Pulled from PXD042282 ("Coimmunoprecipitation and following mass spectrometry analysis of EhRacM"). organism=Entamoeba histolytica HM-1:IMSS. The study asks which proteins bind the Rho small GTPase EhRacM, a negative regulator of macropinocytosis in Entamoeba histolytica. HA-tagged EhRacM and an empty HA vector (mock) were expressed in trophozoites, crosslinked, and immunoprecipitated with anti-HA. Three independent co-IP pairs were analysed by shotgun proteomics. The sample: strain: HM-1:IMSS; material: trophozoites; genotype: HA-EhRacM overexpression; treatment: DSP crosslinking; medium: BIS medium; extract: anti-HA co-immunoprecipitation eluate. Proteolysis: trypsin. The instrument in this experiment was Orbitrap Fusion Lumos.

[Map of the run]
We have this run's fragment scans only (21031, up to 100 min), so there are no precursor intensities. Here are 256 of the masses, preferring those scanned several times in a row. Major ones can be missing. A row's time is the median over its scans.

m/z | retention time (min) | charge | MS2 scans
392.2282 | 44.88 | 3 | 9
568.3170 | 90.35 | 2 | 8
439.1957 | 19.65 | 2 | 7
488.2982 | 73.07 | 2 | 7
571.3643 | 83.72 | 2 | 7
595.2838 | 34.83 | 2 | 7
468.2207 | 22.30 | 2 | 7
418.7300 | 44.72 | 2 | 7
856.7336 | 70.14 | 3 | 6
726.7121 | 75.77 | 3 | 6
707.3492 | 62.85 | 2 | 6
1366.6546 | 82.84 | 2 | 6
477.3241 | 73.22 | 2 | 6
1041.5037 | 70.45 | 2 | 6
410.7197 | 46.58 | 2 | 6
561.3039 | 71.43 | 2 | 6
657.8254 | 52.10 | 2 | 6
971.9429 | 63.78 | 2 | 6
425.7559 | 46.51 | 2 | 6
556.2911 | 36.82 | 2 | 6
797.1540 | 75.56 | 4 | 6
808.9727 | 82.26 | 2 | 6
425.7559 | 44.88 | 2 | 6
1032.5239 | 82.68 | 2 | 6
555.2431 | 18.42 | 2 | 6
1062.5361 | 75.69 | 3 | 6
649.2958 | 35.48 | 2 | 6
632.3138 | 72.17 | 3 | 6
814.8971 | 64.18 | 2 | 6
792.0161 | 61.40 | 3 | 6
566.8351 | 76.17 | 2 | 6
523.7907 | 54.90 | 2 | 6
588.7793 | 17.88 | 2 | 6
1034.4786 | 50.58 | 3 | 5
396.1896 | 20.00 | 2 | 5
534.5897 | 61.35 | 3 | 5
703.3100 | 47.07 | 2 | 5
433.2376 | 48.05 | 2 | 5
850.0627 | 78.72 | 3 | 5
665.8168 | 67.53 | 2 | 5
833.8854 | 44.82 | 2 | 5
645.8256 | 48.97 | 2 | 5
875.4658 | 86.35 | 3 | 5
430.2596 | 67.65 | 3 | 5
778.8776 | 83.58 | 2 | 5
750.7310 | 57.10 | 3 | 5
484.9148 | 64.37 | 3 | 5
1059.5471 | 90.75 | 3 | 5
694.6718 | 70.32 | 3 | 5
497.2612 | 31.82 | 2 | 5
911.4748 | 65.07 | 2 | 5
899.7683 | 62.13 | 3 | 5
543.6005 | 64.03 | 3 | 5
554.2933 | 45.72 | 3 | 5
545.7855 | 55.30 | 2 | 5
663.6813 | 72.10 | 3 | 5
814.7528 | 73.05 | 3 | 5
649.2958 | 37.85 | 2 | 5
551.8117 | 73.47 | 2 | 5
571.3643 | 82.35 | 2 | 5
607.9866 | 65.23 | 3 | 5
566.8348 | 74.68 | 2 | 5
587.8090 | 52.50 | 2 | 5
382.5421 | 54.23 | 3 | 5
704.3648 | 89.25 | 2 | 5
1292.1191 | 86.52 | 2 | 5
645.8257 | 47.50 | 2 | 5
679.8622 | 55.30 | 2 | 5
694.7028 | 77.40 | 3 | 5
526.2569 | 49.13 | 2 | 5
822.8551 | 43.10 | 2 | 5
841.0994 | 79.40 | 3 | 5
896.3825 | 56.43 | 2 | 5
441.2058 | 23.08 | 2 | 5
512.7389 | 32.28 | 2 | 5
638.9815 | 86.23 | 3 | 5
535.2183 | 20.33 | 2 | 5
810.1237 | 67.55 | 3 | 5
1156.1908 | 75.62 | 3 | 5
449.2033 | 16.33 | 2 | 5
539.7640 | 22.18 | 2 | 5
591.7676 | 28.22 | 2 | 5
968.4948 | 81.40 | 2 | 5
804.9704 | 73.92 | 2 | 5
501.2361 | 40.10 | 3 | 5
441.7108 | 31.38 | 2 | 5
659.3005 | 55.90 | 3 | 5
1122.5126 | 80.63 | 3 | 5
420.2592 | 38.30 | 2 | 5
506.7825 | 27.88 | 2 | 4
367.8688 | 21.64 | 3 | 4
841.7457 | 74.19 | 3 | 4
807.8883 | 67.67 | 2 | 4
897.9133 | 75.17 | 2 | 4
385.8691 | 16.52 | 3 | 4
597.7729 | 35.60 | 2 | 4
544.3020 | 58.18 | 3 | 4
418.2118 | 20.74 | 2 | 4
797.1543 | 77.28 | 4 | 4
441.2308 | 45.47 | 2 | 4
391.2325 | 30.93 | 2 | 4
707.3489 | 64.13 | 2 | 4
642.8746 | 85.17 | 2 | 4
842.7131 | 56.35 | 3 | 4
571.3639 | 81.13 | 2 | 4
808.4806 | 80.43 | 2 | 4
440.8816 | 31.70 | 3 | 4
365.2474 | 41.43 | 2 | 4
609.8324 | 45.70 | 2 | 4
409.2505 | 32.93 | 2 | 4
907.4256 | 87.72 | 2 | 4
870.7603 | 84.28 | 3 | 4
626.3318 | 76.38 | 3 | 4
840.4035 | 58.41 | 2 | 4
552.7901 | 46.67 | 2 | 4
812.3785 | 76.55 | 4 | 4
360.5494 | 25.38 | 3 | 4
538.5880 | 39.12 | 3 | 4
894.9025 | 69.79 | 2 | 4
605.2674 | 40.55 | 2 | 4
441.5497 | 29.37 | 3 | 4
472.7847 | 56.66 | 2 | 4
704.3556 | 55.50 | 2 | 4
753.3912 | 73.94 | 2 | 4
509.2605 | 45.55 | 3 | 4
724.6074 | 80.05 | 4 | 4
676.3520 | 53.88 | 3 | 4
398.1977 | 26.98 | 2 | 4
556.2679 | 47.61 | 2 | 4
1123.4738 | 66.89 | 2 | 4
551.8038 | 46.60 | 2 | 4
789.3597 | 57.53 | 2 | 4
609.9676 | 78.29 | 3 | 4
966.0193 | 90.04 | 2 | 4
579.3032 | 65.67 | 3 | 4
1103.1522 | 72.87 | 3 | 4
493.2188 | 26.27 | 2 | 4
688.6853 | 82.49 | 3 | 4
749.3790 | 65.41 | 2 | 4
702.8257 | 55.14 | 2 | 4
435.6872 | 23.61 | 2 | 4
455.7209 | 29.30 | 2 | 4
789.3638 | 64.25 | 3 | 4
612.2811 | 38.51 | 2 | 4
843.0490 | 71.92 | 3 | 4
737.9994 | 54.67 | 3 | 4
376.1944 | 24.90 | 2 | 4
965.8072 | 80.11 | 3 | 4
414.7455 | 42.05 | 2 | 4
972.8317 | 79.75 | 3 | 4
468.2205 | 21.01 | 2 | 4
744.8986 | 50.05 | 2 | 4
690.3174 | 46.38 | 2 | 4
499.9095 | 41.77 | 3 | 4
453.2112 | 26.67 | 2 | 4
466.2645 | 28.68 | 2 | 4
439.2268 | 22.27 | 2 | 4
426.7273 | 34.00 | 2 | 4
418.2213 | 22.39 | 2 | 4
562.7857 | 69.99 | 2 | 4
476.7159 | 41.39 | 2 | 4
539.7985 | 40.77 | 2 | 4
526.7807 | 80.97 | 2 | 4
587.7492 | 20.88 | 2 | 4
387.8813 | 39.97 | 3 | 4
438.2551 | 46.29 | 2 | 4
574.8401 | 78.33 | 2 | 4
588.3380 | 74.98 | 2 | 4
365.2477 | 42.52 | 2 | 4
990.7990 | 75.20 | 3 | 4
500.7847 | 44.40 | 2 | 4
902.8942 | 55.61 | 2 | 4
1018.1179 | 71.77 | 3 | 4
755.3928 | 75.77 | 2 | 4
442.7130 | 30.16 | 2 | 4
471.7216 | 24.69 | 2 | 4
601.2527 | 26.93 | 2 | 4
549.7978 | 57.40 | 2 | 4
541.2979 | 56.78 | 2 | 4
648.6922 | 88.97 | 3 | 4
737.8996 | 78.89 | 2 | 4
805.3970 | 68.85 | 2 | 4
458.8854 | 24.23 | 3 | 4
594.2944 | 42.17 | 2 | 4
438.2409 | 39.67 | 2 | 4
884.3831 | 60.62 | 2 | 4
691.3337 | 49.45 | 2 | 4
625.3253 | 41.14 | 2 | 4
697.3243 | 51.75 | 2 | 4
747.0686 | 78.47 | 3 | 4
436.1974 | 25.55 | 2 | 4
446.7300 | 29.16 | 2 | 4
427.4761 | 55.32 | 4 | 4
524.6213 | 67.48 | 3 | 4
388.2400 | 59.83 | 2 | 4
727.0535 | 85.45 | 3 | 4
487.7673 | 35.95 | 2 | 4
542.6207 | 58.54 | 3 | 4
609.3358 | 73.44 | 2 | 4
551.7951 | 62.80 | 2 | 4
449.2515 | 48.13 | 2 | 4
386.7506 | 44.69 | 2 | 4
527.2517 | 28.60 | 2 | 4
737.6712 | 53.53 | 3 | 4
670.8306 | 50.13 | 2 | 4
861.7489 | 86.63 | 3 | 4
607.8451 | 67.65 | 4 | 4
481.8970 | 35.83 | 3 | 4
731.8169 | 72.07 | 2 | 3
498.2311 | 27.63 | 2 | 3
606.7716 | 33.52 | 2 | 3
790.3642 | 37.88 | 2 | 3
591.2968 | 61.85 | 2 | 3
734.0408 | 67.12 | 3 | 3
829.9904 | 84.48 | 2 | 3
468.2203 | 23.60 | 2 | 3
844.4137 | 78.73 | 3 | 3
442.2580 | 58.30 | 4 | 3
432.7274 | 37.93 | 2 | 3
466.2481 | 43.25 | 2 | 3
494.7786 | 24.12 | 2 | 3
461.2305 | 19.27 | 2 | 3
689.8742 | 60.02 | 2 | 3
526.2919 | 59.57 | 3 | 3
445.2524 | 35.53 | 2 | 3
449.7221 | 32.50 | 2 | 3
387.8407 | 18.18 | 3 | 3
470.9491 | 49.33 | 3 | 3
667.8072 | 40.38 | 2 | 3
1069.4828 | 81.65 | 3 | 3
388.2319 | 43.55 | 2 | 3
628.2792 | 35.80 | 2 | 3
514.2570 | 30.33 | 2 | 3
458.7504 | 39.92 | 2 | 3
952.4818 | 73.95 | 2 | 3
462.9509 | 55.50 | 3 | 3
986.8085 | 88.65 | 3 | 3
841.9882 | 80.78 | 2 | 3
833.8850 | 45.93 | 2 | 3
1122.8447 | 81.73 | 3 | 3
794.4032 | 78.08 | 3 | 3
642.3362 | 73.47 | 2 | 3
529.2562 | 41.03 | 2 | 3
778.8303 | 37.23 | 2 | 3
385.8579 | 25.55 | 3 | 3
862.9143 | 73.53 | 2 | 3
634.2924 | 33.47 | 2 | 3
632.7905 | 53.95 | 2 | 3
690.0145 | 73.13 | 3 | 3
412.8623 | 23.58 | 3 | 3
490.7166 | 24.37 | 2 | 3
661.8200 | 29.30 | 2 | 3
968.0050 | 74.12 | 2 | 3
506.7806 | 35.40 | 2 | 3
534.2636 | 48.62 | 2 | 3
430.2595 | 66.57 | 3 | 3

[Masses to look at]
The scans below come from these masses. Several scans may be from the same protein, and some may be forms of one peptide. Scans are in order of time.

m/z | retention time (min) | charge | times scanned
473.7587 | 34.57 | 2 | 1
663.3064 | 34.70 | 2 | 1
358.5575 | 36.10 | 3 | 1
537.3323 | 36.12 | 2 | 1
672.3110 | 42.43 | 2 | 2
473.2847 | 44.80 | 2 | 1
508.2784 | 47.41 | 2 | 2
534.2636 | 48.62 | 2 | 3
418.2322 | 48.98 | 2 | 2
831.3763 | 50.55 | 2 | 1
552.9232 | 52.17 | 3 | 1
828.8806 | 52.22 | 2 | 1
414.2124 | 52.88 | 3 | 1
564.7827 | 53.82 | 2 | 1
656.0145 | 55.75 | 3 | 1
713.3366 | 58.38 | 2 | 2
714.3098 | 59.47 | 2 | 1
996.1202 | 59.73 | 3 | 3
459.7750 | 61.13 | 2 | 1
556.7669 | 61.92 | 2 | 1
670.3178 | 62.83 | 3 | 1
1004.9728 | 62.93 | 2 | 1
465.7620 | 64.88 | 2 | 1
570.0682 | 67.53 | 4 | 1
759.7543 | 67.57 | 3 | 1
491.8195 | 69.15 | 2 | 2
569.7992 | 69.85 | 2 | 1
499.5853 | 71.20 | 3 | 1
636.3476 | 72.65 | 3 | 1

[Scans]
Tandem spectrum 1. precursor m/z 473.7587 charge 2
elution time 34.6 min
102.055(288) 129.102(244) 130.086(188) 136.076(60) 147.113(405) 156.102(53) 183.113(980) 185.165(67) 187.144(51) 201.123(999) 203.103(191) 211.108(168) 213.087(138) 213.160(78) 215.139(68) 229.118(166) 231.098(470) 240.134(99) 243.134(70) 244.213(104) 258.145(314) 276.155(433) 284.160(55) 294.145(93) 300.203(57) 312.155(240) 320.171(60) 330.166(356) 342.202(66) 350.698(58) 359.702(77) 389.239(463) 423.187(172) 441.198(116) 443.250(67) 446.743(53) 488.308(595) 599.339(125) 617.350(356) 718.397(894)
Interpretation: EVTEVIEK
ID confidence: high
Protein: Nuclease domain containing protein (EHI_101240, C4M8B5)
Assignments: 102.06 [a1], 129.10 [y1-18], 130.09 [y1-17], 147.11 [y1], 185.17 [int VI-28], 201.12 [a2], 203.10 [int TE-28], 211.11 [b2-18], 213.09 [int TE-18], 213.16 [int VI], 215.14 [int IE-28], 229.12 [b2], 231.10 [int TE], 243.13 [int IE], 258.15 [y2-18], 276.16 [y2], 312.16 [b3-18], 330.17 [b3], 342.20 [int EVI], 350.70 [y6-18^2+], 359.70 [y6^2+], 389.24 [y3], 441.20 [b4-18], 443.25 [int TEVI], 488.31 [y4], 599.34 [y5-18], 617.35 [y5], 718.40 [y6]

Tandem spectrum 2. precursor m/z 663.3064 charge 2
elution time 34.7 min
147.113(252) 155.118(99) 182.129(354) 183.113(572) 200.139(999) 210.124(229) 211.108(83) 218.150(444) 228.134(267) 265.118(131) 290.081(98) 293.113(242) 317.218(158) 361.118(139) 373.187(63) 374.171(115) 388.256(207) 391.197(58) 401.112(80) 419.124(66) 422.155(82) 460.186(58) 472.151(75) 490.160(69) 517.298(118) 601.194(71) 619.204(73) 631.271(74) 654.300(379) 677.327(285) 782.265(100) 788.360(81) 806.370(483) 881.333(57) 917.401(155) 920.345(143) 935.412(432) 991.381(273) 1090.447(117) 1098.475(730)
Interpretation: QVYEEC(cam)EAVAK
ID confidence: high
Protein: Nuclease domain containing protein (EHI_101240, C4M8B5)
Assignments: 147.11 [y1], 200.14 [a2], 210.12 [b2-18], 211.11 [b2-17], 218.15 [y2], 228.13 [b2], 265.12 [int YE-28], 290.08 [int EC(cam)], 293.11 [int YE], 317.22 [y3], 361.12 [int C(cam)EA], 373.19 [b3-18], 374.17 [b3-17], 388.26 [y4], 391.20 [b3], 401.11 [int EEC(cam)-18], 419.12 [int EEC(cam)], 422.16 [int YEE], 460.19 [int C(cam)EAV], 490.16 [int EC(cam)EA], 517.30 [y5], 631.27 [b5-18], 654.30 [precursor-18^2+], 677.33 [y6], 788.36 [y7-18], 806.37 [y7], 917.40 [y8-18], 920.35 [b7-18], 935.41 [y8], 991.38 [b8-18], 1090.45 [b9-18], 1098.48 [y9]

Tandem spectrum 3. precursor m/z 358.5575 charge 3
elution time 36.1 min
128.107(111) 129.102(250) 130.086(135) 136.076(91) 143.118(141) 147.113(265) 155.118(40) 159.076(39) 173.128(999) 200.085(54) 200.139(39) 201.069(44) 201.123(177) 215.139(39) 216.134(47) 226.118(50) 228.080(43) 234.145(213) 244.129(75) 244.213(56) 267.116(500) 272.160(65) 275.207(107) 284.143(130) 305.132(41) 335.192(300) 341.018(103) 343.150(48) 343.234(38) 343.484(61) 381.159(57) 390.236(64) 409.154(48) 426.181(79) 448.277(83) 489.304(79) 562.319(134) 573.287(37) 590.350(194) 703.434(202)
Interpretation: VTGIITVDKK
ID confidence: high
Protein: Nuclease domain containing protein (EHI_101240, C4M8B5)
Assignments: 129.10 [y1-18], 130.09 [y1-17], 147.11 [y1], 159.08 [int TG], 173.13 [a2], 201.12 [b2], 215.14 [int IT], 216.13 [int DK-28], 244.13 [int DK], 272.16 [int TGI], 275.21 [y2], 390.24 [y3], 489.30 [y4], 590.35 [y5], 703.43 [y6]

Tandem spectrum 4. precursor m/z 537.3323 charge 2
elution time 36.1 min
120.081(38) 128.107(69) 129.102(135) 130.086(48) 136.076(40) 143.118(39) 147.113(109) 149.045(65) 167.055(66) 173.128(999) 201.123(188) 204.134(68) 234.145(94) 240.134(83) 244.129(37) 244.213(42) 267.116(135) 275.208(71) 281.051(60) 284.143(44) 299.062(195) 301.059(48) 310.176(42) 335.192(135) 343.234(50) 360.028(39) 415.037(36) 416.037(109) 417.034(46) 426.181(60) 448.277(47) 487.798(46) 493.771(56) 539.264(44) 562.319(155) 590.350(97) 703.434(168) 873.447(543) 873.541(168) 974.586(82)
The same neutral mass as scan 3, at another charge and at about the same time. Shared peaks include that scan's b2, y1, y2, y5 and y6.
Interpretation: VTGIITVDKK
ID confidence: high
Protein: Nuclease domain containing protein (EHI_101240, C4M8B5)
Assignments: 129.10 [y1-18], 130.09 [y1-17], 147.11 [y1], 173.13 [a2], 201.12 [b2], 240.13 [b3-18], 244.13 [int DK], 275.21 [y2], 487.80 [y9^2+], 590.35 [y5], 703.43 [y6], 873.54 [y8], 974.59 [y9]

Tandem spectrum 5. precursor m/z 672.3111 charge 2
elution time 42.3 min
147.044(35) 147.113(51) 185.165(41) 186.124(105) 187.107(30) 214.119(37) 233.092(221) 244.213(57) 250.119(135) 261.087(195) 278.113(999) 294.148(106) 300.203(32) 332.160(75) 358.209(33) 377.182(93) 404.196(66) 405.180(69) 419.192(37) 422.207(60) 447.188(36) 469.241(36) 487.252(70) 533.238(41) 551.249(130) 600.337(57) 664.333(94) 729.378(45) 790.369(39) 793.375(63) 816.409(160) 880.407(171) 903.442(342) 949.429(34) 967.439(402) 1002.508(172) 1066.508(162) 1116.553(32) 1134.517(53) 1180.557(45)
Interpretation: YNVSSEIEQM(ox)K
ID confidence: high
Protein: Nuclease domain containing protein (EHI_101240, C4M8B5)
Assignments: 147.11 [y1], 186.12 [int NV-28], 187.11 [int VS], 214.12 [int NV], 250.12 [a2], 261.09 [b2-17], 278.11 [b2], 294.15 [y2], 358.21 [y3-64], 377.18 [b3], 404.20 [y3-18], 405.18 [y3-17], 422.21 [y3], 447.19 [b4-17], 487.25 [y4-64], 533.24 [b5-18], 551.25 [b5], 600.34 [y5-64], 664.33 [y5], 729.38 [y6-64], 793.38 [b7], 816.41 [y7-64], 880.41 [y7], 903.44 [y8-64], 949.43 [y8-18], 967.44 [y8], 1002.51 [y9-64], 1066.51 [y9], 1116.55 [y10-64], 1180.56 [y10]

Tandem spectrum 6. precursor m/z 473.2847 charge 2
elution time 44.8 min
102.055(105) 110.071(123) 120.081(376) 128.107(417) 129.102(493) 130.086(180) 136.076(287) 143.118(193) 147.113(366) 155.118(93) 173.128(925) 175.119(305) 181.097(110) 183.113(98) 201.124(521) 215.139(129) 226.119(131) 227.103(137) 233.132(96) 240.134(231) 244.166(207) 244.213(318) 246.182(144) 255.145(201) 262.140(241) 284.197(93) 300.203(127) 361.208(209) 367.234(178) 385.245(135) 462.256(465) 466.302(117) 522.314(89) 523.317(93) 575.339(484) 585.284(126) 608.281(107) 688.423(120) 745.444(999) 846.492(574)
Relative to scan 4, the neutral mass is about 128.10 Da lighter. Shared peaks include that scan's b2 and y1. Moved by the same mass: scan 4's y5 to 462.26 (y4 here), y6 to 575.34 (y5 here), y8 to 745.44 (y7 here), y9 to 846.49 (y8 here).
Interpretation: VTGIITVDK
ID confidence: high
Protein: Nuclease domain containing protein (EHI_101240, C4M8B5)
Assignments: 129.10 [y1-18], 130.09 [y1-17], 147.11 [y1], 173.13 [a2], 183.11 [b2-18], 201.12 [b2], 215.14 [int IT], 240.13 [b3-18], 262.14 [y2], 284.20 [int GII], 361.21 [y3], 385.25 [int TGII], 462.26 [y4], 466.30 [b5-18], 575.34 [y5], 688.42 [y6], 745.44 [y7], 846.49 [y8]

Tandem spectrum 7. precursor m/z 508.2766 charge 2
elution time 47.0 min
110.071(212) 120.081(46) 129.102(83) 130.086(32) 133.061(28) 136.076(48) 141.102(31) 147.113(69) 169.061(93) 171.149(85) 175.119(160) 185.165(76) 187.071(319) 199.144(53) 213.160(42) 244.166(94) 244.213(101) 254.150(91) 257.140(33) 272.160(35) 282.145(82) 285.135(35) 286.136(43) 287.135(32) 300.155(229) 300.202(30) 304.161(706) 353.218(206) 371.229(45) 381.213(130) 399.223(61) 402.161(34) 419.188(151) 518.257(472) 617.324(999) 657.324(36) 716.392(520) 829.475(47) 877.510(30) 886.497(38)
Interpretation: EGLVVVDER
ID confidence: high
Protein: Nuclease domain containing protein (EHI_101240, C4M8B5)
Assignments: 169.06 [b2-18], 171.15 [int VV-28], 175.12 [y1], 185.17 [int LV-28], 187.07 [b2], 199.14 [int VV], 213.16 [int LV], 272.16 [a3], 282.15 [b3-18], 287.14 [y2-17], 300.16 [b3], 304.16 [y2], 371.23 [a4], 381.21 [b4-18], 399.22 [b4], 402.16 [y3-17], 419.19 [y3], 518.26 [y4], 617.32 [y5], 716.39 [y6], 829.48 [y7], 886.50 [y8]

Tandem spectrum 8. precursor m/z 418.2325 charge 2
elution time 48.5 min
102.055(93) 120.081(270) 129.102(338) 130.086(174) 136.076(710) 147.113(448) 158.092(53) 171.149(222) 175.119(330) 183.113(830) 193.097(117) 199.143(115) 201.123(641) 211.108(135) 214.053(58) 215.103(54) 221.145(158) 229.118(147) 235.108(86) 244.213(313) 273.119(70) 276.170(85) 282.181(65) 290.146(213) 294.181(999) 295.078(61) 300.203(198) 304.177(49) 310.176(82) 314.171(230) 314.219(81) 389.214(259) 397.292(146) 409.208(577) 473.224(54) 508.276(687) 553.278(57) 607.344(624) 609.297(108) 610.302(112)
Interpretation: EVVVDFK
ID confidence: high
Protein: Nuclease domain containing protein (EHI_101240, C4M8B5)
Assignments: 102.06 [a1], 120.08 [immonium F], 129.10 [y1-18], 130.09 [y1-17], 147.11 [y1], 171.15 [int VV-28], 199.14 [int VV], 201.12 [a2], 211.11 [b2-18], 215.10 [int VD], 229.12 [b2], 276.17 [y2-18], 294.18 [y2], 304.18 [y5^2+], 310.18 [b3-18], 314.17 [int VVD], 409.21 [y3], 508.28 [y4], 607.34 [y5]

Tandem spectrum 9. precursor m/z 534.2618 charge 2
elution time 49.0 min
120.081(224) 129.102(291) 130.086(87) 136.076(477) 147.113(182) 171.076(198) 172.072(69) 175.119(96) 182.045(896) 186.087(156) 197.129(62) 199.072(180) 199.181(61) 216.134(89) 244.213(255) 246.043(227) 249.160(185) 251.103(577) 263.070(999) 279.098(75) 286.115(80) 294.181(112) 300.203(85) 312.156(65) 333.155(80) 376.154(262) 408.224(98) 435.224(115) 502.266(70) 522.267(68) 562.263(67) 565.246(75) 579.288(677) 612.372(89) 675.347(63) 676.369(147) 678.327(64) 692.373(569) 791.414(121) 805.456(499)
Interpretation: DM(ox)LIGNNFK
ID confidence: high
Protein: Nuclease domain containing protein (EHI_101240, C4M8B5)
Assignments: 120.08 [immonium F], 129.10 [y1-18], 130.09 [y1-17], 147.11 [y1], 172.07 [int GN], 199.07 [b2-64], 263.07 [b2], 286.12 [int GNN], 294.18 [y2], 312.16 [b3-64], 376.15 [b3], 408.22 [y3], 502.27 [precursor-64^2+], 522.27 [y4], 562.26 [y5-17], 579.29 [y5], 675.35 [y6-17], 692.37 [y6], 805.46 [y7]

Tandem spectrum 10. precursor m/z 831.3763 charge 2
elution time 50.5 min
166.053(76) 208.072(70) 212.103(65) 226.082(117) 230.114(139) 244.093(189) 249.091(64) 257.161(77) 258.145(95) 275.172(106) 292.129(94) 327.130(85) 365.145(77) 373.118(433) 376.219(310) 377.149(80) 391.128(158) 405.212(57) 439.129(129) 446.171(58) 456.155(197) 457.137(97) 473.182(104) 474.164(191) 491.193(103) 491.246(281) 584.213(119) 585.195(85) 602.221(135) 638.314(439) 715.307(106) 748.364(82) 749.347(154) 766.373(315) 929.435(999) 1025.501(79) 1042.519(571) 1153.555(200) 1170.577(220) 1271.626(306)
Interpretation: ENM(ox)TQIYQFDTQK
ID confidence: high
Protein: Nuclease domain containing protein (EHI_101240, C4M8B5)
Assignments: 212.10 [int TQ-18], 226.08 [b2-18], 230.11 [int TQ], 244.09 [b2], 249.09 [int M(ox)T], 257.16 [y2-18], 258.15 [y2-17], 275.17 [y2], 292.13 [int YQ], 327.13 [b3-64], 373.12 [b3-18], 376.22 [y3], 377.15 [int M(ox)TQ], 391.13 [b3], 405.21 [int QIY], 474.16 [b4-18], 491.19 [int NM(ox)TQ], 491.25 [y4], 602.22 [b5-18], 638.31 [y5], 715.31 [b6-18], 748.36 [y6-18], 749.35 [y6-17], 766.37 [y6], 929.44 [y7], 1025.50 [y8-17], 1042.52 [y8], 1153.56 [y9-17], 1170.58 [y9], 1271.63 [y10]

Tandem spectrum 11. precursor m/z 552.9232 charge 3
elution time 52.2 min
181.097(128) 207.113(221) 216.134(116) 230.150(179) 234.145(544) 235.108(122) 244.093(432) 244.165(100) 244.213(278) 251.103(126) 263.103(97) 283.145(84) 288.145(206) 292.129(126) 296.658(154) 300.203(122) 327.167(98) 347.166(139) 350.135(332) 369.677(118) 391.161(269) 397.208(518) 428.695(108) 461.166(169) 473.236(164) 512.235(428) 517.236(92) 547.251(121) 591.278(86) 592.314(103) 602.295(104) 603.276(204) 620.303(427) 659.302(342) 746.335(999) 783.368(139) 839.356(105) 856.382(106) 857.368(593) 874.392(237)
Interpretation: TKDQFYQSFDYSK
ID confidence: high
Protein: Nuclease domain containing protein (EHI_101240, C4M8B5)
Assignments: 207.11 [int SF-28], 216.13 [y2-18], 230.15 [b2], 234.15 [y2], 235.11 [int SF], 244.09 [int DQ], 251.10 [int YS], 263.10 [int FD], 292.13 [int YQ], 327.17 [b3-18], 350.14 [int SFD], 391.16 [int DQF], 397.21 [y3], 428.70 [y7-18^2+], 473.24 [b4], 512.24 [y4], 547.25 [precursor-17^3+], 602.30 [b5-18], 603.28 [b5-17], 620.30 [b5], 659.30 [y5], 746.34 [y6], 783.37 [b6], 856.38 [y7-18], 857.37 [y7-17], 874.39 [y7]

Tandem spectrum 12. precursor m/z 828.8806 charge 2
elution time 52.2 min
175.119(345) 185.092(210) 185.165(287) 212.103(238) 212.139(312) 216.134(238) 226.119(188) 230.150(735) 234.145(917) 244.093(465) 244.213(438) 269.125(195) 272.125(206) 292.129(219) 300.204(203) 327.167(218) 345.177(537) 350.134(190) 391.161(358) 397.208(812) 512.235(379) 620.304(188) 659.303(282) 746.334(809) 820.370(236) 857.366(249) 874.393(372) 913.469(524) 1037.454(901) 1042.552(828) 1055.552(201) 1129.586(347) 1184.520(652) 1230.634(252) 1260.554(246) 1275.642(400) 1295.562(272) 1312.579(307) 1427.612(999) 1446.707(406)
The same neutral mass as scan 11, in a different charge state and at about the same time. Shared peaks include that scan's b2, b5, y2, y3, y4, y5, y6 and y7.
Interpretation: TKDQFYQSFDYSK
ID confidence: high
Protein: Nuclease domain containing protein (EHI_101240, C4M8B5)
Assignments: 212.14 [b2-18], 216.13 [y2-18], 230.15 [b2], 234.15 [y2], 244.09 [int DQ], 292.13 [int YQ], 327.17 [b3-18], 345.18 [b3], 350.13 [int SFD], 391.16 [int DQF], 397.21 [y3], 512.24 [y4], 620.30 [b5], 659.30 [y5], 746.33 [y6], 820.37 [precursor-17^2+], 857.37 [y7-17], 874.39 [y7], 1037.45 [y8], 1184.52 [y9], 1260.55 [b10], 1295.56 [y10-17], 1312.58 [y10], 1427.61 [y11]

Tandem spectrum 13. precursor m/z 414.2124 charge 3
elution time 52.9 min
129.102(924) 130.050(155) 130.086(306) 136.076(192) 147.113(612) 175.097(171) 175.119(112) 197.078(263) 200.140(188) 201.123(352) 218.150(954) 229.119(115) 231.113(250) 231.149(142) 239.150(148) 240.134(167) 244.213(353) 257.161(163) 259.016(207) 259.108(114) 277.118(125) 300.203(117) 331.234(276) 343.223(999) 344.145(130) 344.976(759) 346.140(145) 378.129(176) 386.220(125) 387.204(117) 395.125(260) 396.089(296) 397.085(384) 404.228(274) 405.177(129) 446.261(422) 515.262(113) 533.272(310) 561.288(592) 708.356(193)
Interpretation: KQFEFDDIAK
ID confidence: high
Protein: Nuclease domain containing protein (EHI_101240, C4M8B5)
Assignments: 129.10 [y1-18], 130.09 [y1-17], 147.11 [y1], 200.14 [y2-18], 201.12 [y2-17], 218.15 [y2], 229.12 [int DI], 239.15 [b2-18], 240.13 [b2-17], 257.16 [b2], 259.11 [int FE-18], 277.12 [int FE], 331.23 [y3], 344.15 [int DDI], 378.13 [int FDD], 386.22 [b3-18], 387.20 [b3-17], 404.23 [b3], 405.18 [int QFE], 446.26 [y4], 515.26 [b4-18], 533.27 [b4], 561.29 [y5], 708.36 [y6]

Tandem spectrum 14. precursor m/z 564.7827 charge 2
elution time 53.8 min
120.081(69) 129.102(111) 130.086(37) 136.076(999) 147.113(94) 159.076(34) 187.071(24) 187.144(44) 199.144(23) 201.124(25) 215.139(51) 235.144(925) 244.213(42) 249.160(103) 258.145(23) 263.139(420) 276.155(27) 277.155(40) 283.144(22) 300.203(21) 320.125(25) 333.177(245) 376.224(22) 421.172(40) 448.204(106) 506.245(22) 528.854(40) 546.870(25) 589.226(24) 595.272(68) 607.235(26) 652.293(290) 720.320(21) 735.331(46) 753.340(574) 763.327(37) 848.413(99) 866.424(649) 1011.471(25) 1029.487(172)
Interpretation: VYLTGFDGEK
ID confidence: high
Protein: Nuclease domain containing protein (EHI_101240, C4M8B5)
Assignments: 120.08 [immonium F], 129.10 [y1-18], 130.09 [y1-17], 136.08 [immonium Y], 147.11 [y1], 159.08 [int TG], 187.07 [int GE], 187.14 [int LT-28], 215.14 [int LT], 235.14 [a2], 249.16 [int YL-28], 258.15 [y2-18], 263.14 [b2], 276.16 [y2], 277.16 [int YL], 320.13 [int GFD], 333.18 [y3], 376.22 [b3], 421.17 [int TGFD], 448.20 [y4], 506.25 [y9-18^2+], 595.27 [y5], 652.29 [y6], 735.33 [y7-18], 753.34 [y7], 848.41 [y8-18], 866.42 [y8], 1011.47 [y9-18], 1029.49 [y9]

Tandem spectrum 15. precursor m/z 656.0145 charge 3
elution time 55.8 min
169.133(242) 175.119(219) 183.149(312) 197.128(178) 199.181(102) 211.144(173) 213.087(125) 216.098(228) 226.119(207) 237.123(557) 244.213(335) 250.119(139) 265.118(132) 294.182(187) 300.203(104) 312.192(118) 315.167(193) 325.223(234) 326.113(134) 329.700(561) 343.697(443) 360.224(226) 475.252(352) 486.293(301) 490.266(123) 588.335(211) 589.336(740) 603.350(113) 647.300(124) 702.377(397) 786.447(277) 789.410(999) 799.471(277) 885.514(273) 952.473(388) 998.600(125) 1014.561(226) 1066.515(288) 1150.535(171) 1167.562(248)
Interpretation: TYKPVPITNYSNLDNVK
ID confidence: high
Protein: Nuclease domain containing protein (EHI_101240, C4M8B5)
Assignments: 169.13 [int PV-28], 183.15 [int PI-28], 197.13 [int PV], 211.14 [int PI], 216.10 [int TN], 237.12 [a2], 265.12 [b2], 294.18 [int PVP], 312.19 [int PIT], 325.22 [int KPV], 343.70 [b6^2+], 360.22 [y3], 475.25 [y4], 490.27 [b4], 588.34 [y5], 589.34 [b5], 702.38 [y6], 789.41 [y7], 799.47 [b7], 952.47 [y8], 1014.56 [b9], 1066.52 [y9], 1150.54 [y10-17], 1167.56 [y10]
Likely interfering peptide: ATAALVNAAALAQK (2+, m/z 656.88): 315.17 [b4], 786.45 [y8], 885.51 [y9], 998.60 [y10]

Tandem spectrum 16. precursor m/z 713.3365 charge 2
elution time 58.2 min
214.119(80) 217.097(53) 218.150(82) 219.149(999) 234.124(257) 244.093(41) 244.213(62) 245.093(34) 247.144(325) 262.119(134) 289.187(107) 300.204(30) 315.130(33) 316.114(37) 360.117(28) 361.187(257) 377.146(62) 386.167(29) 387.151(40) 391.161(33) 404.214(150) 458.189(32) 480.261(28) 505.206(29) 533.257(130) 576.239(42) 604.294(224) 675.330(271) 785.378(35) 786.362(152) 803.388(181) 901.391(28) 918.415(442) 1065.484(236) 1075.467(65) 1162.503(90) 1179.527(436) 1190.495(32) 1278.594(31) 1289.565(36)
Interpretation: FVNFDQAAEDAAK
ID confidence: high
Protein: Nuclease domain containing protein (EHI_101240, C4M8B5)
Assignments: 214.12 [int VN], 218.15 [y2], 219.15 [a2], 234.12 [int NF-28], 244.09 [int DQ], 247.14 [b2], 262.12 [int NF], 289.19 [y3], 315.13 [int DQA], 316.11 [int AED], 361.19 [b3], 377.15 [int NFD], 386.17 [int DQAA], 387.15 [int AAED], 391.16 [int FDQ], 404.21 [y4], 505.21 [int NFDQ], 533.26 [y5], 604.29 [y6], 675.33 [y7], 785.38 [y8-18], 786.36 [y8-17], 803.39 [y8], 901.39 [y9-17], 918.42 [y9], 1065.48 [y10], 1162.50 [y11-17], 1179.53 [y11], 1278.59 [y12]

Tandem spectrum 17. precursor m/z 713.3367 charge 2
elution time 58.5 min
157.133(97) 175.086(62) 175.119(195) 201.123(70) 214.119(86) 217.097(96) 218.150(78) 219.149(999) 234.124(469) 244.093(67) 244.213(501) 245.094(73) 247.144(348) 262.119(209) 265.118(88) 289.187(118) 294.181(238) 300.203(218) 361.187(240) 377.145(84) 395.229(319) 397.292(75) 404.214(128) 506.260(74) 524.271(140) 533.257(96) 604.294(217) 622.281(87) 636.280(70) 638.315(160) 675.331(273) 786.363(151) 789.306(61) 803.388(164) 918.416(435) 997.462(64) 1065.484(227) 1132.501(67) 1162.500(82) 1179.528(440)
Same precursor as scan 16 and at about the same time. Recurring here: scan 16's y4, y5, y6, y7, y8, y9, y10 and y11.
Interpretation: FVNFDQAAEDAAK
ID confidence: high
Protein: Nuclease domain containing protein (EHI_101240, C4M8B5)
Assignments: 201.12 [y2-17], 214.12 [int VN], 218.15 [y2], 219.15 [a2], 234.12 [int NF-28], 244.09 [int DQ], 247.14 [b2], 262.12 [int NF], 289.19 [y3], 361.19 [b3], 377.15 [int NFD], 404.21 [y4], 533.26 [y5], 604.29 [y6], 675.33 [y7], 786.36 [y8-17], 803.39 [y8], 918.42 [y9], 1065.48 [y10], 1162.50 [y11-17], 1179.53 [y11]

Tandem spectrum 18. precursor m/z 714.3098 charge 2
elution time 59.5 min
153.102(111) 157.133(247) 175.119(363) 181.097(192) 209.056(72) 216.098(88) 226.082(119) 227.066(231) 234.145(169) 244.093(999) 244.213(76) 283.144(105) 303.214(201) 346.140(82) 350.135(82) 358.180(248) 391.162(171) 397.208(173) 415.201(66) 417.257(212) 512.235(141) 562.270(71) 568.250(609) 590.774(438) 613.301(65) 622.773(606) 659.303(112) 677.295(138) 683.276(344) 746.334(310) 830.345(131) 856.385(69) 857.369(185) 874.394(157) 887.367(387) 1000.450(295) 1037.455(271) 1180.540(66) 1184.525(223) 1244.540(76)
Compared with scan 12, the neutral mass is about 229.14 Da lighter. Recurring here: that scan's y2, y3, y4, y5, y6, y7, y8 and y9. Moved by the same mass: that scan's b5 to 391.16 (b3 here).
Interpretation: DQFYQSFDYSK
ID confidence: high
Protein: Nuclease domain containing protein (EHI_101240, C4M8B5)
Assignments: 216.10 [a2], 226.08 [b2-18], 227.07 [b2-17], 234.15 [y2], 244.09 [b2], 350.14 [int SFD], 391.16 [b3], 397.21 [y3], 512.24 [y4], 659.30 [y5], 746.33 [y6], 856.39 [y7-18], 857.37 [y7-17], 874.39 [y7], 1037.46 [y8], 1184.53 [y9]

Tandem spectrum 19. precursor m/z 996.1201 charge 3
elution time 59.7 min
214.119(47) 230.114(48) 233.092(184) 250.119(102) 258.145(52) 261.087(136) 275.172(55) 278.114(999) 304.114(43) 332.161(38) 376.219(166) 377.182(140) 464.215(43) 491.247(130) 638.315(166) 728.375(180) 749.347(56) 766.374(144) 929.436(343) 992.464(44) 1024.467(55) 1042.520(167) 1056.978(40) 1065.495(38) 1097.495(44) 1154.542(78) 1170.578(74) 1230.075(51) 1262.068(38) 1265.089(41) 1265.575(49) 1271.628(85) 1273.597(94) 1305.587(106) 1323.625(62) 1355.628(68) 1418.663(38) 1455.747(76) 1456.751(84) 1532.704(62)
Relative to scan 10, this peptide measures about 1324.60 Da heavier. Recurring here: that scan's y3, y4, y5, y6, y7, y8, y9 and y10.
Interpretation: YNVSSEIEQM(ox)KENM(ox)TQIYQFDTQK
ID confidence: high
Protein: Nuclease domain containing protein (EHI_101240, C4M8B5)
Assignments: 214.12 [int NV], 230.11 [int TQ], 250.12 [a2], 258.15 [y2-17], 261.09 [b2-17], 275.17 [y2], 278.11 [b2], 304.11 [int SSE], 376.22 [y3], 377.18 [b3], 464.22 [b4], 491.25 [y4], 638.32 [y5], 749.35 [y6-17], 766.37 [y6], 929.44 [y7], 1024.47 [y16-17^2+], 1042.52 [y8], 1065.50 [y17-64^2+], 1097.50 [y17^2+], 1170.58 [y9], 1230.08 [y20-64^2+], 1262.07 [y20^2+], 1271.63 [y10], 1273.60 [y21-64^2+], 1305.59 [y21^2+], 1418.66 [y11], 1532.70 [y12]

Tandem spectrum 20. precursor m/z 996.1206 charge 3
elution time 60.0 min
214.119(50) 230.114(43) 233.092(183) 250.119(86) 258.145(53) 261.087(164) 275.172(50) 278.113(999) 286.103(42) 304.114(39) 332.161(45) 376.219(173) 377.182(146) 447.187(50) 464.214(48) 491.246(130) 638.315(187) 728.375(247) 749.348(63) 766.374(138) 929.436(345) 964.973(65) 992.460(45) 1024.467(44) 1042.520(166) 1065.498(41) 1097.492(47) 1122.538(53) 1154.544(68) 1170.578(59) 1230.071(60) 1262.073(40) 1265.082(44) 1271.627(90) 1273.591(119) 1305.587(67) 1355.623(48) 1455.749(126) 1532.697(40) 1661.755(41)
Same precursor as scan 19 and at about the same time. The peaks in common include that scan's y7, y8, y9, y10, y12, y17^2+, y20^2+ and y21^2+.
Interpretation: YNVSSEIEQM(ox)KENM(ox)TQIYQFDTQK
ID confidence: high
Protein: Nuclease domain containing protein (EHI_101240, C4M8B5)
Assignments: 214.12 [int NV], 230.11 [int TQ], 250.12 [a2], 258.15 [y2-17], 261.09 [b2-17], 275.17 [y2], 278.11 [b2], 286.10 [int SSE-18], 304.11 [int SSE], 376.22 [y3], 377.18 [b3], 447.19 [b4-17], 464.21 [b4], 491.25 [y4], 638.32 [y5], 749.35 [y6-17], 766.37 [y6], 929.44 [y7], 1024.47 [y16-17^2+], 1042.52 [y8], 1065.50 [y17-64^2+], 1097.49 [y17^2+], 1170.58 [y9], 1230.07 [y20-64^2+], 1262.07 [y20^2+], 1271.63 [y10], 1273.59 [y21-64^2+], 1305.59 [y21^2+], 1532.70 [y12], 1661.76 [y13]

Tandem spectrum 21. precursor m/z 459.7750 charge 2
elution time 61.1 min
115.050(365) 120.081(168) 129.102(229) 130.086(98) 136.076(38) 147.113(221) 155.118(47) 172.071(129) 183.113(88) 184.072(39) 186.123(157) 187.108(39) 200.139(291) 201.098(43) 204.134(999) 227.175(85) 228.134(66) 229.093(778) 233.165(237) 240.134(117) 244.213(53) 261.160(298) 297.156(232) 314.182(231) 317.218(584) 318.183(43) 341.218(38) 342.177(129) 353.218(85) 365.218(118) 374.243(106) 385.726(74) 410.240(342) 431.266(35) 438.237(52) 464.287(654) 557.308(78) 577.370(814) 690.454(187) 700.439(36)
Interpretation: GGNILFIGK
ID confidence: high
Protein: Nuclease domain containing protein (EHI_101240, C4M8B5)
Assignments: 115.05 [b2], 120.08 [immonium F], 129.10 [y1-18], 130.09 [y1-17], 147.11 [y1], 172.07 [int GN], 186.12 [y2-18], 187.11 [y2-17], 200.14 [int NI-28], 201.10 [a3], 204.13 [y2], 227.18 [int IL], 228.13 [int NI], 229.09 [b3], 233.17 [int LF-28], 261.16 [int LF], 314.18 [a4], 317.22 [y3], 318.18 [int FIG], 341.22 [int NIL], 342.18 [b4], 374.24 [int ILF], 431.27 [y8^2+], 438.24 [b5-17], 464.29 [y4], 577.37 [y5], 690.45 [y6]

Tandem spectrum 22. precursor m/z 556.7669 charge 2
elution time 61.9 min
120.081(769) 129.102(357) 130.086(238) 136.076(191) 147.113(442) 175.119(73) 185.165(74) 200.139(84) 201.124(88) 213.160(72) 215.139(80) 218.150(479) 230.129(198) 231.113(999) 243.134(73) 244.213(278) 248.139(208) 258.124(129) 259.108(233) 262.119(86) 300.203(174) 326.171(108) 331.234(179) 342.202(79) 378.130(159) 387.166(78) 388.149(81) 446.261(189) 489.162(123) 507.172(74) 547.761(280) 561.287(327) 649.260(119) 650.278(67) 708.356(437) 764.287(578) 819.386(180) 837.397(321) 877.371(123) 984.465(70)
Compared with scan 13, the neutral mass is about 128.10 Da lighter. Shared peaks include that scan's y1, y2, y3, y4, y5 and y6.
Interpretation: QFEFDDIAK
ID confidence: high
Protein: Nuclease domain containing protein (EHI_101240, C4M8B5)
Assignments: 120.08 [immonium F], 129.10 [y1-18], 130.09 [y1-17], 147.11 [y1], 200.14 [y2-18], 201.12 [y2-17], 218.15 [y2], 248.14 [a2], 258.12 [b2-18], 259.11 [b2-17], 331.23 [y3], 378.13 [int FDD], 387.17 [b3-18], 388.15 [b3-17], 446.26 [y4], 507.17 [int EFDD], 547.76 [precursor-18^2+], 561.29 [y5], 649.26 [b5-18], 708.36 [y6], 764.29 [b6-18], 819.39 [y7-18], 837.40 [y7], 877.37 [b7-18], 984.47 [y8]

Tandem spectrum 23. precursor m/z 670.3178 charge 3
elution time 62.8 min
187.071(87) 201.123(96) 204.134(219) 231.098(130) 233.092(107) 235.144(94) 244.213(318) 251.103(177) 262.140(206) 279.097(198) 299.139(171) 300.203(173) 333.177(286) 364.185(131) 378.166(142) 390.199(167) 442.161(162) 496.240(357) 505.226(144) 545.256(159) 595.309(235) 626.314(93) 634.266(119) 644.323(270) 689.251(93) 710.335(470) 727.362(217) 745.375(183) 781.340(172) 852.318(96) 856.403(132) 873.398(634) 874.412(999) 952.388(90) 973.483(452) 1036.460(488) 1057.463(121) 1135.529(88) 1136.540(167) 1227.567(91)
Interpretation: KGEETVTEVYYDVYADK
ID confidence: high
Protein: Nuclease domain containing protein (EHI_101240, C4M8B5)
Assignments: 187.07 [int GE], 201.12 [int TV], 231.10 [int ET], 262.14 [y2], 333.18 [y3], 364.19 [b7-18^2+], 378.17 [int YDV], 442.16 [int YYD], 496.24 [y4], 545.26 [b5], 595.31 [y5], 626.31 [b6-18], 644.32 [b6], 710.34 [y6], 727.36 [b7-18], 745.38 [b7], 856.40 [b8-18], 873.40 [y7], 874.41 [b8], 973.48 [b9], 1036.46 [y8], 1135.53 [y9], 1136.54 [b10]
Likely interfering peptide: YDDSYHAVFQFEDGEGK (3+, m/z 669.62): 204.13 [y2], 279.10 [b2], 390.20 [y4], 505.23 [y5], 634.27 [y6], 781.34 [y7], 852.32 [b7]

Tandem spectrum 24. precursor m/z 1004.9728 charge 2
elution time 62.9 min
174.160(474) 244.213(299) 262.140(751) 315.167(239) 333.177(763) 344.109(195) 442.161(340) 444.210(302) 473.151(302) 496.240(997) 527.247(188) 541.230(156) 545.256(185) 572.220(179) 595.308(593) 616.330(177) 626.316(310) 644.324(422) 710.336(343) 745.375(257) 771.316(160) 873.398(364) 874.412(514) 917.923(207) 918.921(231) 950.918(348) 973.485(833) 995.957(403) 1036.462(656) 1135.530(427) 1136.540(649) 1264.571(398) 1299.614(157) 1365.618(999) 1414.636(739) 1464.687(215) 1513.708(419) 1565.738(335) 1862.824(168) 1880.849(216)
Same neutral mass as scan 23, in a different charge state and at about the same time. Shared peaks include that scan's y2, y3, y4, y5, y6, y7, y8 and y9.
Interpretation: KGEETVTEVYYDVYADK
ID confidence: high
Protein: Nuclease domain containing protein (EHI_101240, C4M8B5)
Assignments: 262.14 [y2], 315.17 [b3], 333.18 [y3], 442.16 [int YYD], 444.21 [b4], 496.24 [y4], 527.25 [b5-18], 541.23 [int VYYD], 545.26 [b5], 595.31 [y5], 616.33 [a6], 626.32 [b6-18], 644.32 [b6], 710.34 [y6], 745.38 [b7], 873.40 [y7], 874.41 [b8], 973.49 [b9], 1036.46 [y8], 1135.53 [y9], 1136.54 [b10], 1264.57 [y10], 1299.61 [b11], 1365.62 [y11], 1414.64 [b12], 1464.69 [y12], 1513.71 [b13], 1565.74 [y13], 1862.82 [b16], 1880.85 [y16]

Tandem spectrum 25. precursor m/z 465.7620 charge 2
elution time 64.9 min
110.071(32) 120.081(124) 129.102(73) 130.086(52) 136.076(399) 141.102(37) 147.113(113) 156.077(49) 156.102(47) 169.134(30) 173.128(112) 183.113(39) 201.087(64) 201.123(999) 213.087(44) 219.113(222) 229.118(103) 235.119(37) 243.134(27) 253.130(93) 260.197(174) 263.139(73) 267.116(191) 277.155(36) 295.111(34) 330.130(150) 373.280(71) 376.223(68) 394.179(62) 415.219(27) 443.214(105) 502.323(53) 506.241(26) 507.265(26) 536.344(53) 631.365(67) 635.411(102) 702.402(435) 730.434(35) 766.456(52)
Interpretation: DIAEELLK
ID confidence: high
Protein: Nuclease domain containing protein (EHI_101240, C4M8B5)
Assignments: 129.10 [y1-18], 130.09 [y1-17], 147.11 [y1], 201.09 [int AE], 201.12 [a2], 229.12 [b2], 243.13 [int EL], 260.20 [y2], 330.13 [int AEE], 373.28 [y3], 443.21 [int IAEE], 502.32 [y4], 631.37 [y5], 702.40 [y6]

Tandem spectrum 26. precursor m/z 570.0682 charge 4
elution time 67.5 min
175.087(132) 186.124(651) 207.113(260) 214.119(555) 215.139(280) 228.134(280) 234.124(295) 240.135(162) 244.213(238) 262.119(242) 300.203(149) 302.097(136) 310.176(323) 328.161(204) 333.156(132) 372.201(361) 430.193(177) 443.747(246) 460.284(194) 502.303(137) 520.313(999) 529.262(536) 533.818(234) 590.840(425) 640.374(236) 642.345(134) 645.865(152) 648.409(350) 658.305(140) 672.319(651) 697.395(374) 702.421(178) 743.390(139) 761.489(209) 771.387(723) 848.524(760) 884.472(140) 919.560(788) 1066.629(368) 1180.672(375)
Interpretation: IEKDGEVLNVNFASIKPLYK
ID confidence: high
Protein: Nuclease domain containing protein (EHI_101240, C4M8B5)
Assignments: 186.12 [int NV-28], 214.12 [int NV], 215.14 [a2], 228.13 [int LN], 234.12 [int NF-28], 262.12 [int NF], 302.10 [int DGE], 310.18 [y2], 328.16 [int NVN], 333.16 [int NFA], 430.19 [int EKDG], 460.28 [y8^2+], 502.30 [y4-18], 520.31 [y4], 533.82 [y9^2+], 590.84 [y10^2+], 640.37 [y11^2+], 648.41 [y5], 672.32 [b6], 697.40 [y12^2+], 743.39 [a7], 761.49 [y6], 771.39 [b7], 848.52 [y7], 884.47 [b8], 919.56 [y8], 1066.63 [y9], 1180.67 [y10]

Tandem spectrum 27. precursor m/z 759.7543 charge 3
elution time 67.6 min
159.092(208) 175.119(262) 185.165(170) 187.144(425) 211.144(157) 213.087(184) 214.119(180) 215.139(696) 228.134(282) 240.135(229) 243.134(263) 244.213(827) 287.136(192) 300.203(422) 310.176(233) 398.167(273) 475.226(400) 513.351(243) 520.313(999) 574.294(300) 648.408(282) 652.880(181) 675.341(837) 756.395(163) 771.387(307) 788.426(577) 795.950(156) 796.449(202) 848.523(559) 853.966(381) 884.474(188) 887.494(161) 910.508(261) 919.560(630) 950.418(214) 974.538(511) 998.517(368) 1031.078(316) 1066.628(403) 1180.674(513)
The same neutral mass as scan 26, at another charge and at about the same time. Recurring here: that scan's b8, y2, y4, y5, y7, y8, y9 and y10.
Interpretation: IEKDGEVLNVNFASIKPLYK
ID confidence: high
Protein: Nuclease domain containing protein (EHI_101240, C4M8B5)
Assignments: 215.14 [a2], 243.13 [b2], 310.18 [y2], 520.31 [y4], 648.41 [y5], 771.39 [b7], 848.52 [y7], 884.47 [b8], 887.49 [y16-18^2+], 919.56 [y8], 998.52 [b9], 1066.63 [y9], 1180.67 [y10]

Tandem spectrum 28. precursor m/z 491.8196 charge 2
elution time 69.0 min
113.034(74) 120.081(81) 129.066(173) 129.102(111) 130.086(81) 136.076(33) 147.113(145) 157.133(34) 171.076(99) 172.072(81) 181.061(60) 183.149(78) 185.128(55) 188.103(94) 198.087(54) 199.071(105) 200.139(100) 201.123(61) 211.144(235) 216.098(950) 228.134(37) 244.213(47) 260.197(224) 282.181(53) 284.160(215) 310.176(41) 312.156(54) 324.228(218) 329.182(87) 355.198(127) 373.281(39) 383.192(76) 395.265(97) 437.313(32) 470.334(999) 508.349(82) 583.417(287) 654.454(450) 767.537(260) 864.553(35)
Interpretation: TNIAIPLLK
ID confidence: high
Protein: Nuclease domain containing protein (EHI_101240, C4M8B5)
Assignments: 129.10 [y1-18], 130.09 [y1-17], 147.11 [y1], 157.13 [int IA-28], 183.15 [int IP-28], 185.13 [int IA], 188.10 [a2], 198.09 [b2-18], 199.07 [b2-17], 200.14 [int NI-28], 211.14 [int IP], 216.10 [b2], 228.13 [int NI], 260.20 [y2], 282.18 [int AIP], 312.16 [b3-17], 324.23 [int IPL], 329.18 [b3], 373.28 [y3], 383.19 [b4-17], 395.27 [int IAIP], 437.31 [int IPLL], 470.33 [y4], 583.42 [y5], 654.45 [y6], 767.54 [y7], 864.55 [y8-17]

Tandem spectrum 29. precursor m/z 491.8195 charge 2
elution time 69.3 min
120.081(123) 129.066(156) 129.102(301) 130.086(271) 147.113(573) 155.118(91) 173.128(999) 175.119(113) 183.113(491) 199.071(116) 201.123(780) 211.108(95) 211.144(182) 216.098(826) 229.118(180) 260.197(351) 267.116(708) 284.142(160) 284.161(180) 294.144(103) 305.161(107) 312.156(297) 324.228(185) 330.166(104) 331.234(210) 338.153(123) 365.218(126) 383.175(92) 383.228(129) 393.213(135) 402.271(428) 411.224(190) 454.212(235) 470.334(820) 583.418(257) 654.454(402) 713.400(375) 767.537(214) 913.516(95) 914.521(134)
The same precursor as scan 28 and at about the same time. The peaks in common include scan 28's b2, y1, y2, y4, y5, y6 and y7.
Interpretation: TNIAIPLLK
ID confidence: high
Protein: Nuclease domain containing protein (EHI_101240, C4M8B5)
Assignments: 129.10 [y1-18], 130.09 [y1-17], 147.11 [y1], 199.07 [b2-17], 216.10 [b2], 260.20 [y2], 312.16 [b3-17], 324.23 [int IPL], 470.33 [y4], 583.42 [y5], 654.45 [y6], 767.54 [y7]

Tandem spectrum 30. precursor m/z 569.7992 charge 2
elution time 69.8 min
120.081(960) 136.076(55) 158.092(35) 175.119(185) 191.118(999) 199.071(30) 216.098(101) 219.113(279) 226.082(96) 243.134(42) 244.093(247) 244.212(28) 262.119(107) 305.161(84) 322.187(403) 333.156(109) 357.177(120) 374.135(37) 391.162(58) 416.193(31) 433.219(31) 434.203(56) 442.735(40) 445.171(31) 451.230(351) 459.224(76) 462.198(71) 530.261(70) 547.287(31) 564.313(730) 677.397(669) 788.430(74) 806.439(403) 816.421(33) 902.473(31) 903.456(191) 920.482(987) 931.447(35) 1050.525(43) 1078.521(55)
Interpretation: AFNELIEFR
ID confidence: high
Protein: Nuclease domain containing protein (EHI_101240, C4M8B5)
Assignments: 120.08 [immonium F], 158.09 [y1-17], 175.12 [y1], 191.12 [a2], 216.10 [int NE-28], 219.11 [b2], 226.08 [int NE-18], 243.13 [int EL], 244.09 [int NE], 262.12 [int FN], 305.16 [a3], 322.19 [y2], 333.16 [b3], 357.18 [int NEL], 391.16 [int FNE], 433.22 [y3-18], 434.20 [y3-17], 445.17 [b4-17], 451.23 [y3], 462.20 [b4], 547.29 [y4-17], 564.31 [y4], 677.40 [y5], 788.43 [y6-18], 806.44 [y6], 902.47 [y7-18], 903.46 [y7-17], 920.48 [y7], 1050.53 [y8-17]

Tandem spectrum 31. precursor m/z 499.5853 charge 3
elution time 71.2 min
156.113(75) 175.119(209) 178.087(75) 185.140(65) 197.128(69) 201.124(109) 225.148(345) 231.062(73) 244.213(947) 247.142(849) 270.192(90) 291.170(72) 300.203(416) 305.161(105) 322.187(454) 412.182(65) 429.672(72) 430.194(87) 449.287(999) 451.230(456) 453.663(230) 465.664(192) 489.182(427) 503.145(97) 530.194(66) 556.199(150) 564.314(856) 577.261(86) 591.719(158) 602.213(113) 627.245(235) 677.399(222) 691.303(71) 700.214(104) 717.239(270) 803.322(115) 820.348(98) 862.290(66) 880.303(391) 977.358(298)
Compared with scan 30, this peptide measures about 358.15 Da heavier. The peaks in common include scan 30's y1, y2, y3, y4 and y5. Moved by the same mass: scan 30's b2 to 577.26 (b5 here), b3 to 691.30 (b6 here), b4 to 820.35 (b7 here).
Interpretation: DDKAFNELIEFR
ID confidence: high
Protein: Nuclease domain containing protein (EHI_101240, C4M8B5)
Assignments: 175.12 [y1], 231.06 [b2], 305.16 [y2-17], 322.19 [y2], 412.18 [b4-18], 430.19 [b4], 451.23 [y3], 564.31 [y4], 577.26 [b5], 677.40 [y5], 691.30 [b6], 803.32 [b7-17], 820.35 [b7]

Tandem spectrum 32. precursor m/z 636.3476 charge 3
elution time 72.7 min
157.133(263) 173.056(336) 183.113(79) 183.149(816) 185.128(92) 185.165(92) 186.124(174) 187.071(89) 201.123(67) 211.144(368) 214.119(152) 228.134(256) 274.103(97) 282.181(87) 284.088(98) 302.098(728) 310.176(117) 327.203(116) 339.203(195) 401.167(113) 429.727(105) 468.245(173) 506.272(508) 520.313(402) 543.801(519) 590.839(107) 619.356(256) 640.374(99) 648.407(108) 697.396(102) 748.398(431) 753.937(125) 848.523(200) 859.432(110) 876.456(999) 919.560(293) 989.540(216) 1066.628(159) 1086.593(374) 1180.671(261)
Relative to scan 27, this peptide measures about 370.22 Da lighter. Recurring here: that scan's y2, y4, y5, y7, y8, y9 and y10. Shifted by that mass: scan 27's b7 to 401.17 (b4 here).
Interpretation: DGEVLNVNFASIKPLYK
ID confidence: high
Protein: Nuclease domain containing protein (EHI_101240, C4M8B5)
Assignments: 173.06 [b2], 274.10 [a3], 284.09 [b3-18], 302.10 [b3], 310.18 [y2], 327.20 [int VLN], 401.17 [b4], 520.31 [y4], 590.84 [y10^2+], 640.37 [y11^2+], 648.41 [y5], 697.40 [y12^2+], 753.94 [y13^2+], 848.52 [y7], 919.56 [y8], 1066.63 [y9], 1180.67 [y10]
Likely interfering peptide: ALPIQELPFSR (2+, m/z 635.86): 185.13 [b2], 282.18 [b3], 506.27 [y4], 619.36 [y5], 748.40 [y6], 876.46 [y7], 989.54 [y8], 1086.59 [y9]

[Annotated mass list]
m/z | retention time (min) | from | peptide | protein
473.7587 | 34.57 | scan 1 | EVTEVIEK | Nuclease domain containing protein (C4M8B5)
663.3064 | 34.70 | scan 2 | QVYEEC(cam)EAVAK | Nuclease domain containing protein (C4M8B5)
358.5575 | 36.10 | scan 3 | VTGIITVDKK | Nuclease domain containing protein (C4M8B5)
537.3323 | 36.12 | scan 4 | VTGIITVDKK | Nuclease domain containing protein (C4M8B5)
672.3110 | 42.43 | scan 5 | YNVSSEIEQM(ox)K | Nuclease domain containing protein (C4M8B5)
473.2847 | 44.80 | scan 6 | VTGIITVDK | Nuclease domain containing protein (C4M8B5)
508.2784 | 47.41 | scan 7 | EGLVVVDER | Nuclease domain containing protein (C4M8B5)
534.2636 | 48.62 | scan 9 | DM(ox)LIGNNFK | Nuclease domain containing protein (C4M8B5)
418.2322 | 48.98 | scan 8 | EVVVDFK | Nuclease domain containing protein (C4M8B5)
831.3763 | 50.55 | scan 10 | ENM(ox)TQIYQFDTQK | Nuclease domain containing protein (C4M8B5)
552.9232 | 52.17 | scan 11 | TKDQFYQSFDYSK | Nuclease domain containing protein (C4M8B5)
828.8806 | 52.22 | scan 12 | TKDQFYQSFDYSK | Nuclease domain containing protein (C4M8B5)
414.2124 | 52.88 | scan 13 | KQFEFDDIAK | Nuclease domain containing protein (C4M8B5)
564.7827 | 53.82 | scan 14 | VYLTGFDGEK | Nuclease domain containing protein (C4M8B5)
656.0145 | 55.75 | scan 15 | TYKPVPITNYSNLDNVK | Nuclease domain containing protein (C4M8B5)
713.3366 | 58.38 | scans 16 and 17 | FVNFDQAAEDAAK | Nuclease domain containing protein (C4M8B5)
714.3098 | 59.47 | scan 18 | DQFYQSFDYSK | Nuclease domain containing protein (C4M8B5)
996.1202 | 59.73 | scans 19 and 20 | YNVSSEIEQM(ox)KENM(ox)TQIYQFDTQK | Nuclease domain containing protein (C4M8B5)
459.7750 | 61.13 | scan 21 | GGNILFIGK | Nuclease domain containing protein (C4M8B5)
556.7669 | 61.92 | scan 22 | QFEFDDIAK | Nuclease domain containing protein (C4M8B5)
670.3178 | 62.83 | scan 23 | KGEETVTEVYYDVYADK | Nuclease domain containing protein (C4M8B5)
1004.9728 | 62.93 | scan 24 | KGEETVTEVYYDVYADK | Nuclease domain containing protein (C4M8B5)
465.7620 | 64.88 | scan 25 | DIAEELLK | Nuclease domain containing protein (C4M8B5)
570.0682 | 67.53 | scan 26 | IEKDGEVLNVNFASIKPLYK | Nuclease domain containing protein (C4M8B5)
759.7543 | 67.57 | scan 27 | IEKDGEVLNVNFASIKPLYK | Nuclease domain containing protein (C4M8B5)
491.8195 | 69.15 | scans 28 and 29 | TNIAIPLLK | Nuclease domain containing protein (C4M8B5)
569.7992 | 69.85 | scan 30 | AFNELIEFR | Nuclease domain containing protein (C4M8B5)
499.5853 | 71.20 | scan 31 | DDKAFNELIEFR | Nuclease domain containing protein (C4M8B5)
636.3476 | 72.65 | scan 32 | DGEVLNVNFASIKPLYK | Nuclease domain containing protein (C4M8B5)

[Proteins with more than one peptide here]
- Scans 1, 2, 3, 4, 5, 6, 7, 8, 9, 10, 11, 12, 13, 14, 15, 16, 17, 18, 19, 20, 21, 22, 23, 24, 25, 26, 27, 28, 29, 30, 31 and 32: 25 peptides of Nuclease domain containing protein (EHI_101240, C4M8B5). These scans cover residues 221-230, 256-273, 291-301, 308-320, 342-350, 354-373, 375-386, 412-459, 467-492, 552-558, 592-615, 618-625 and 641-650 of its 843 residues.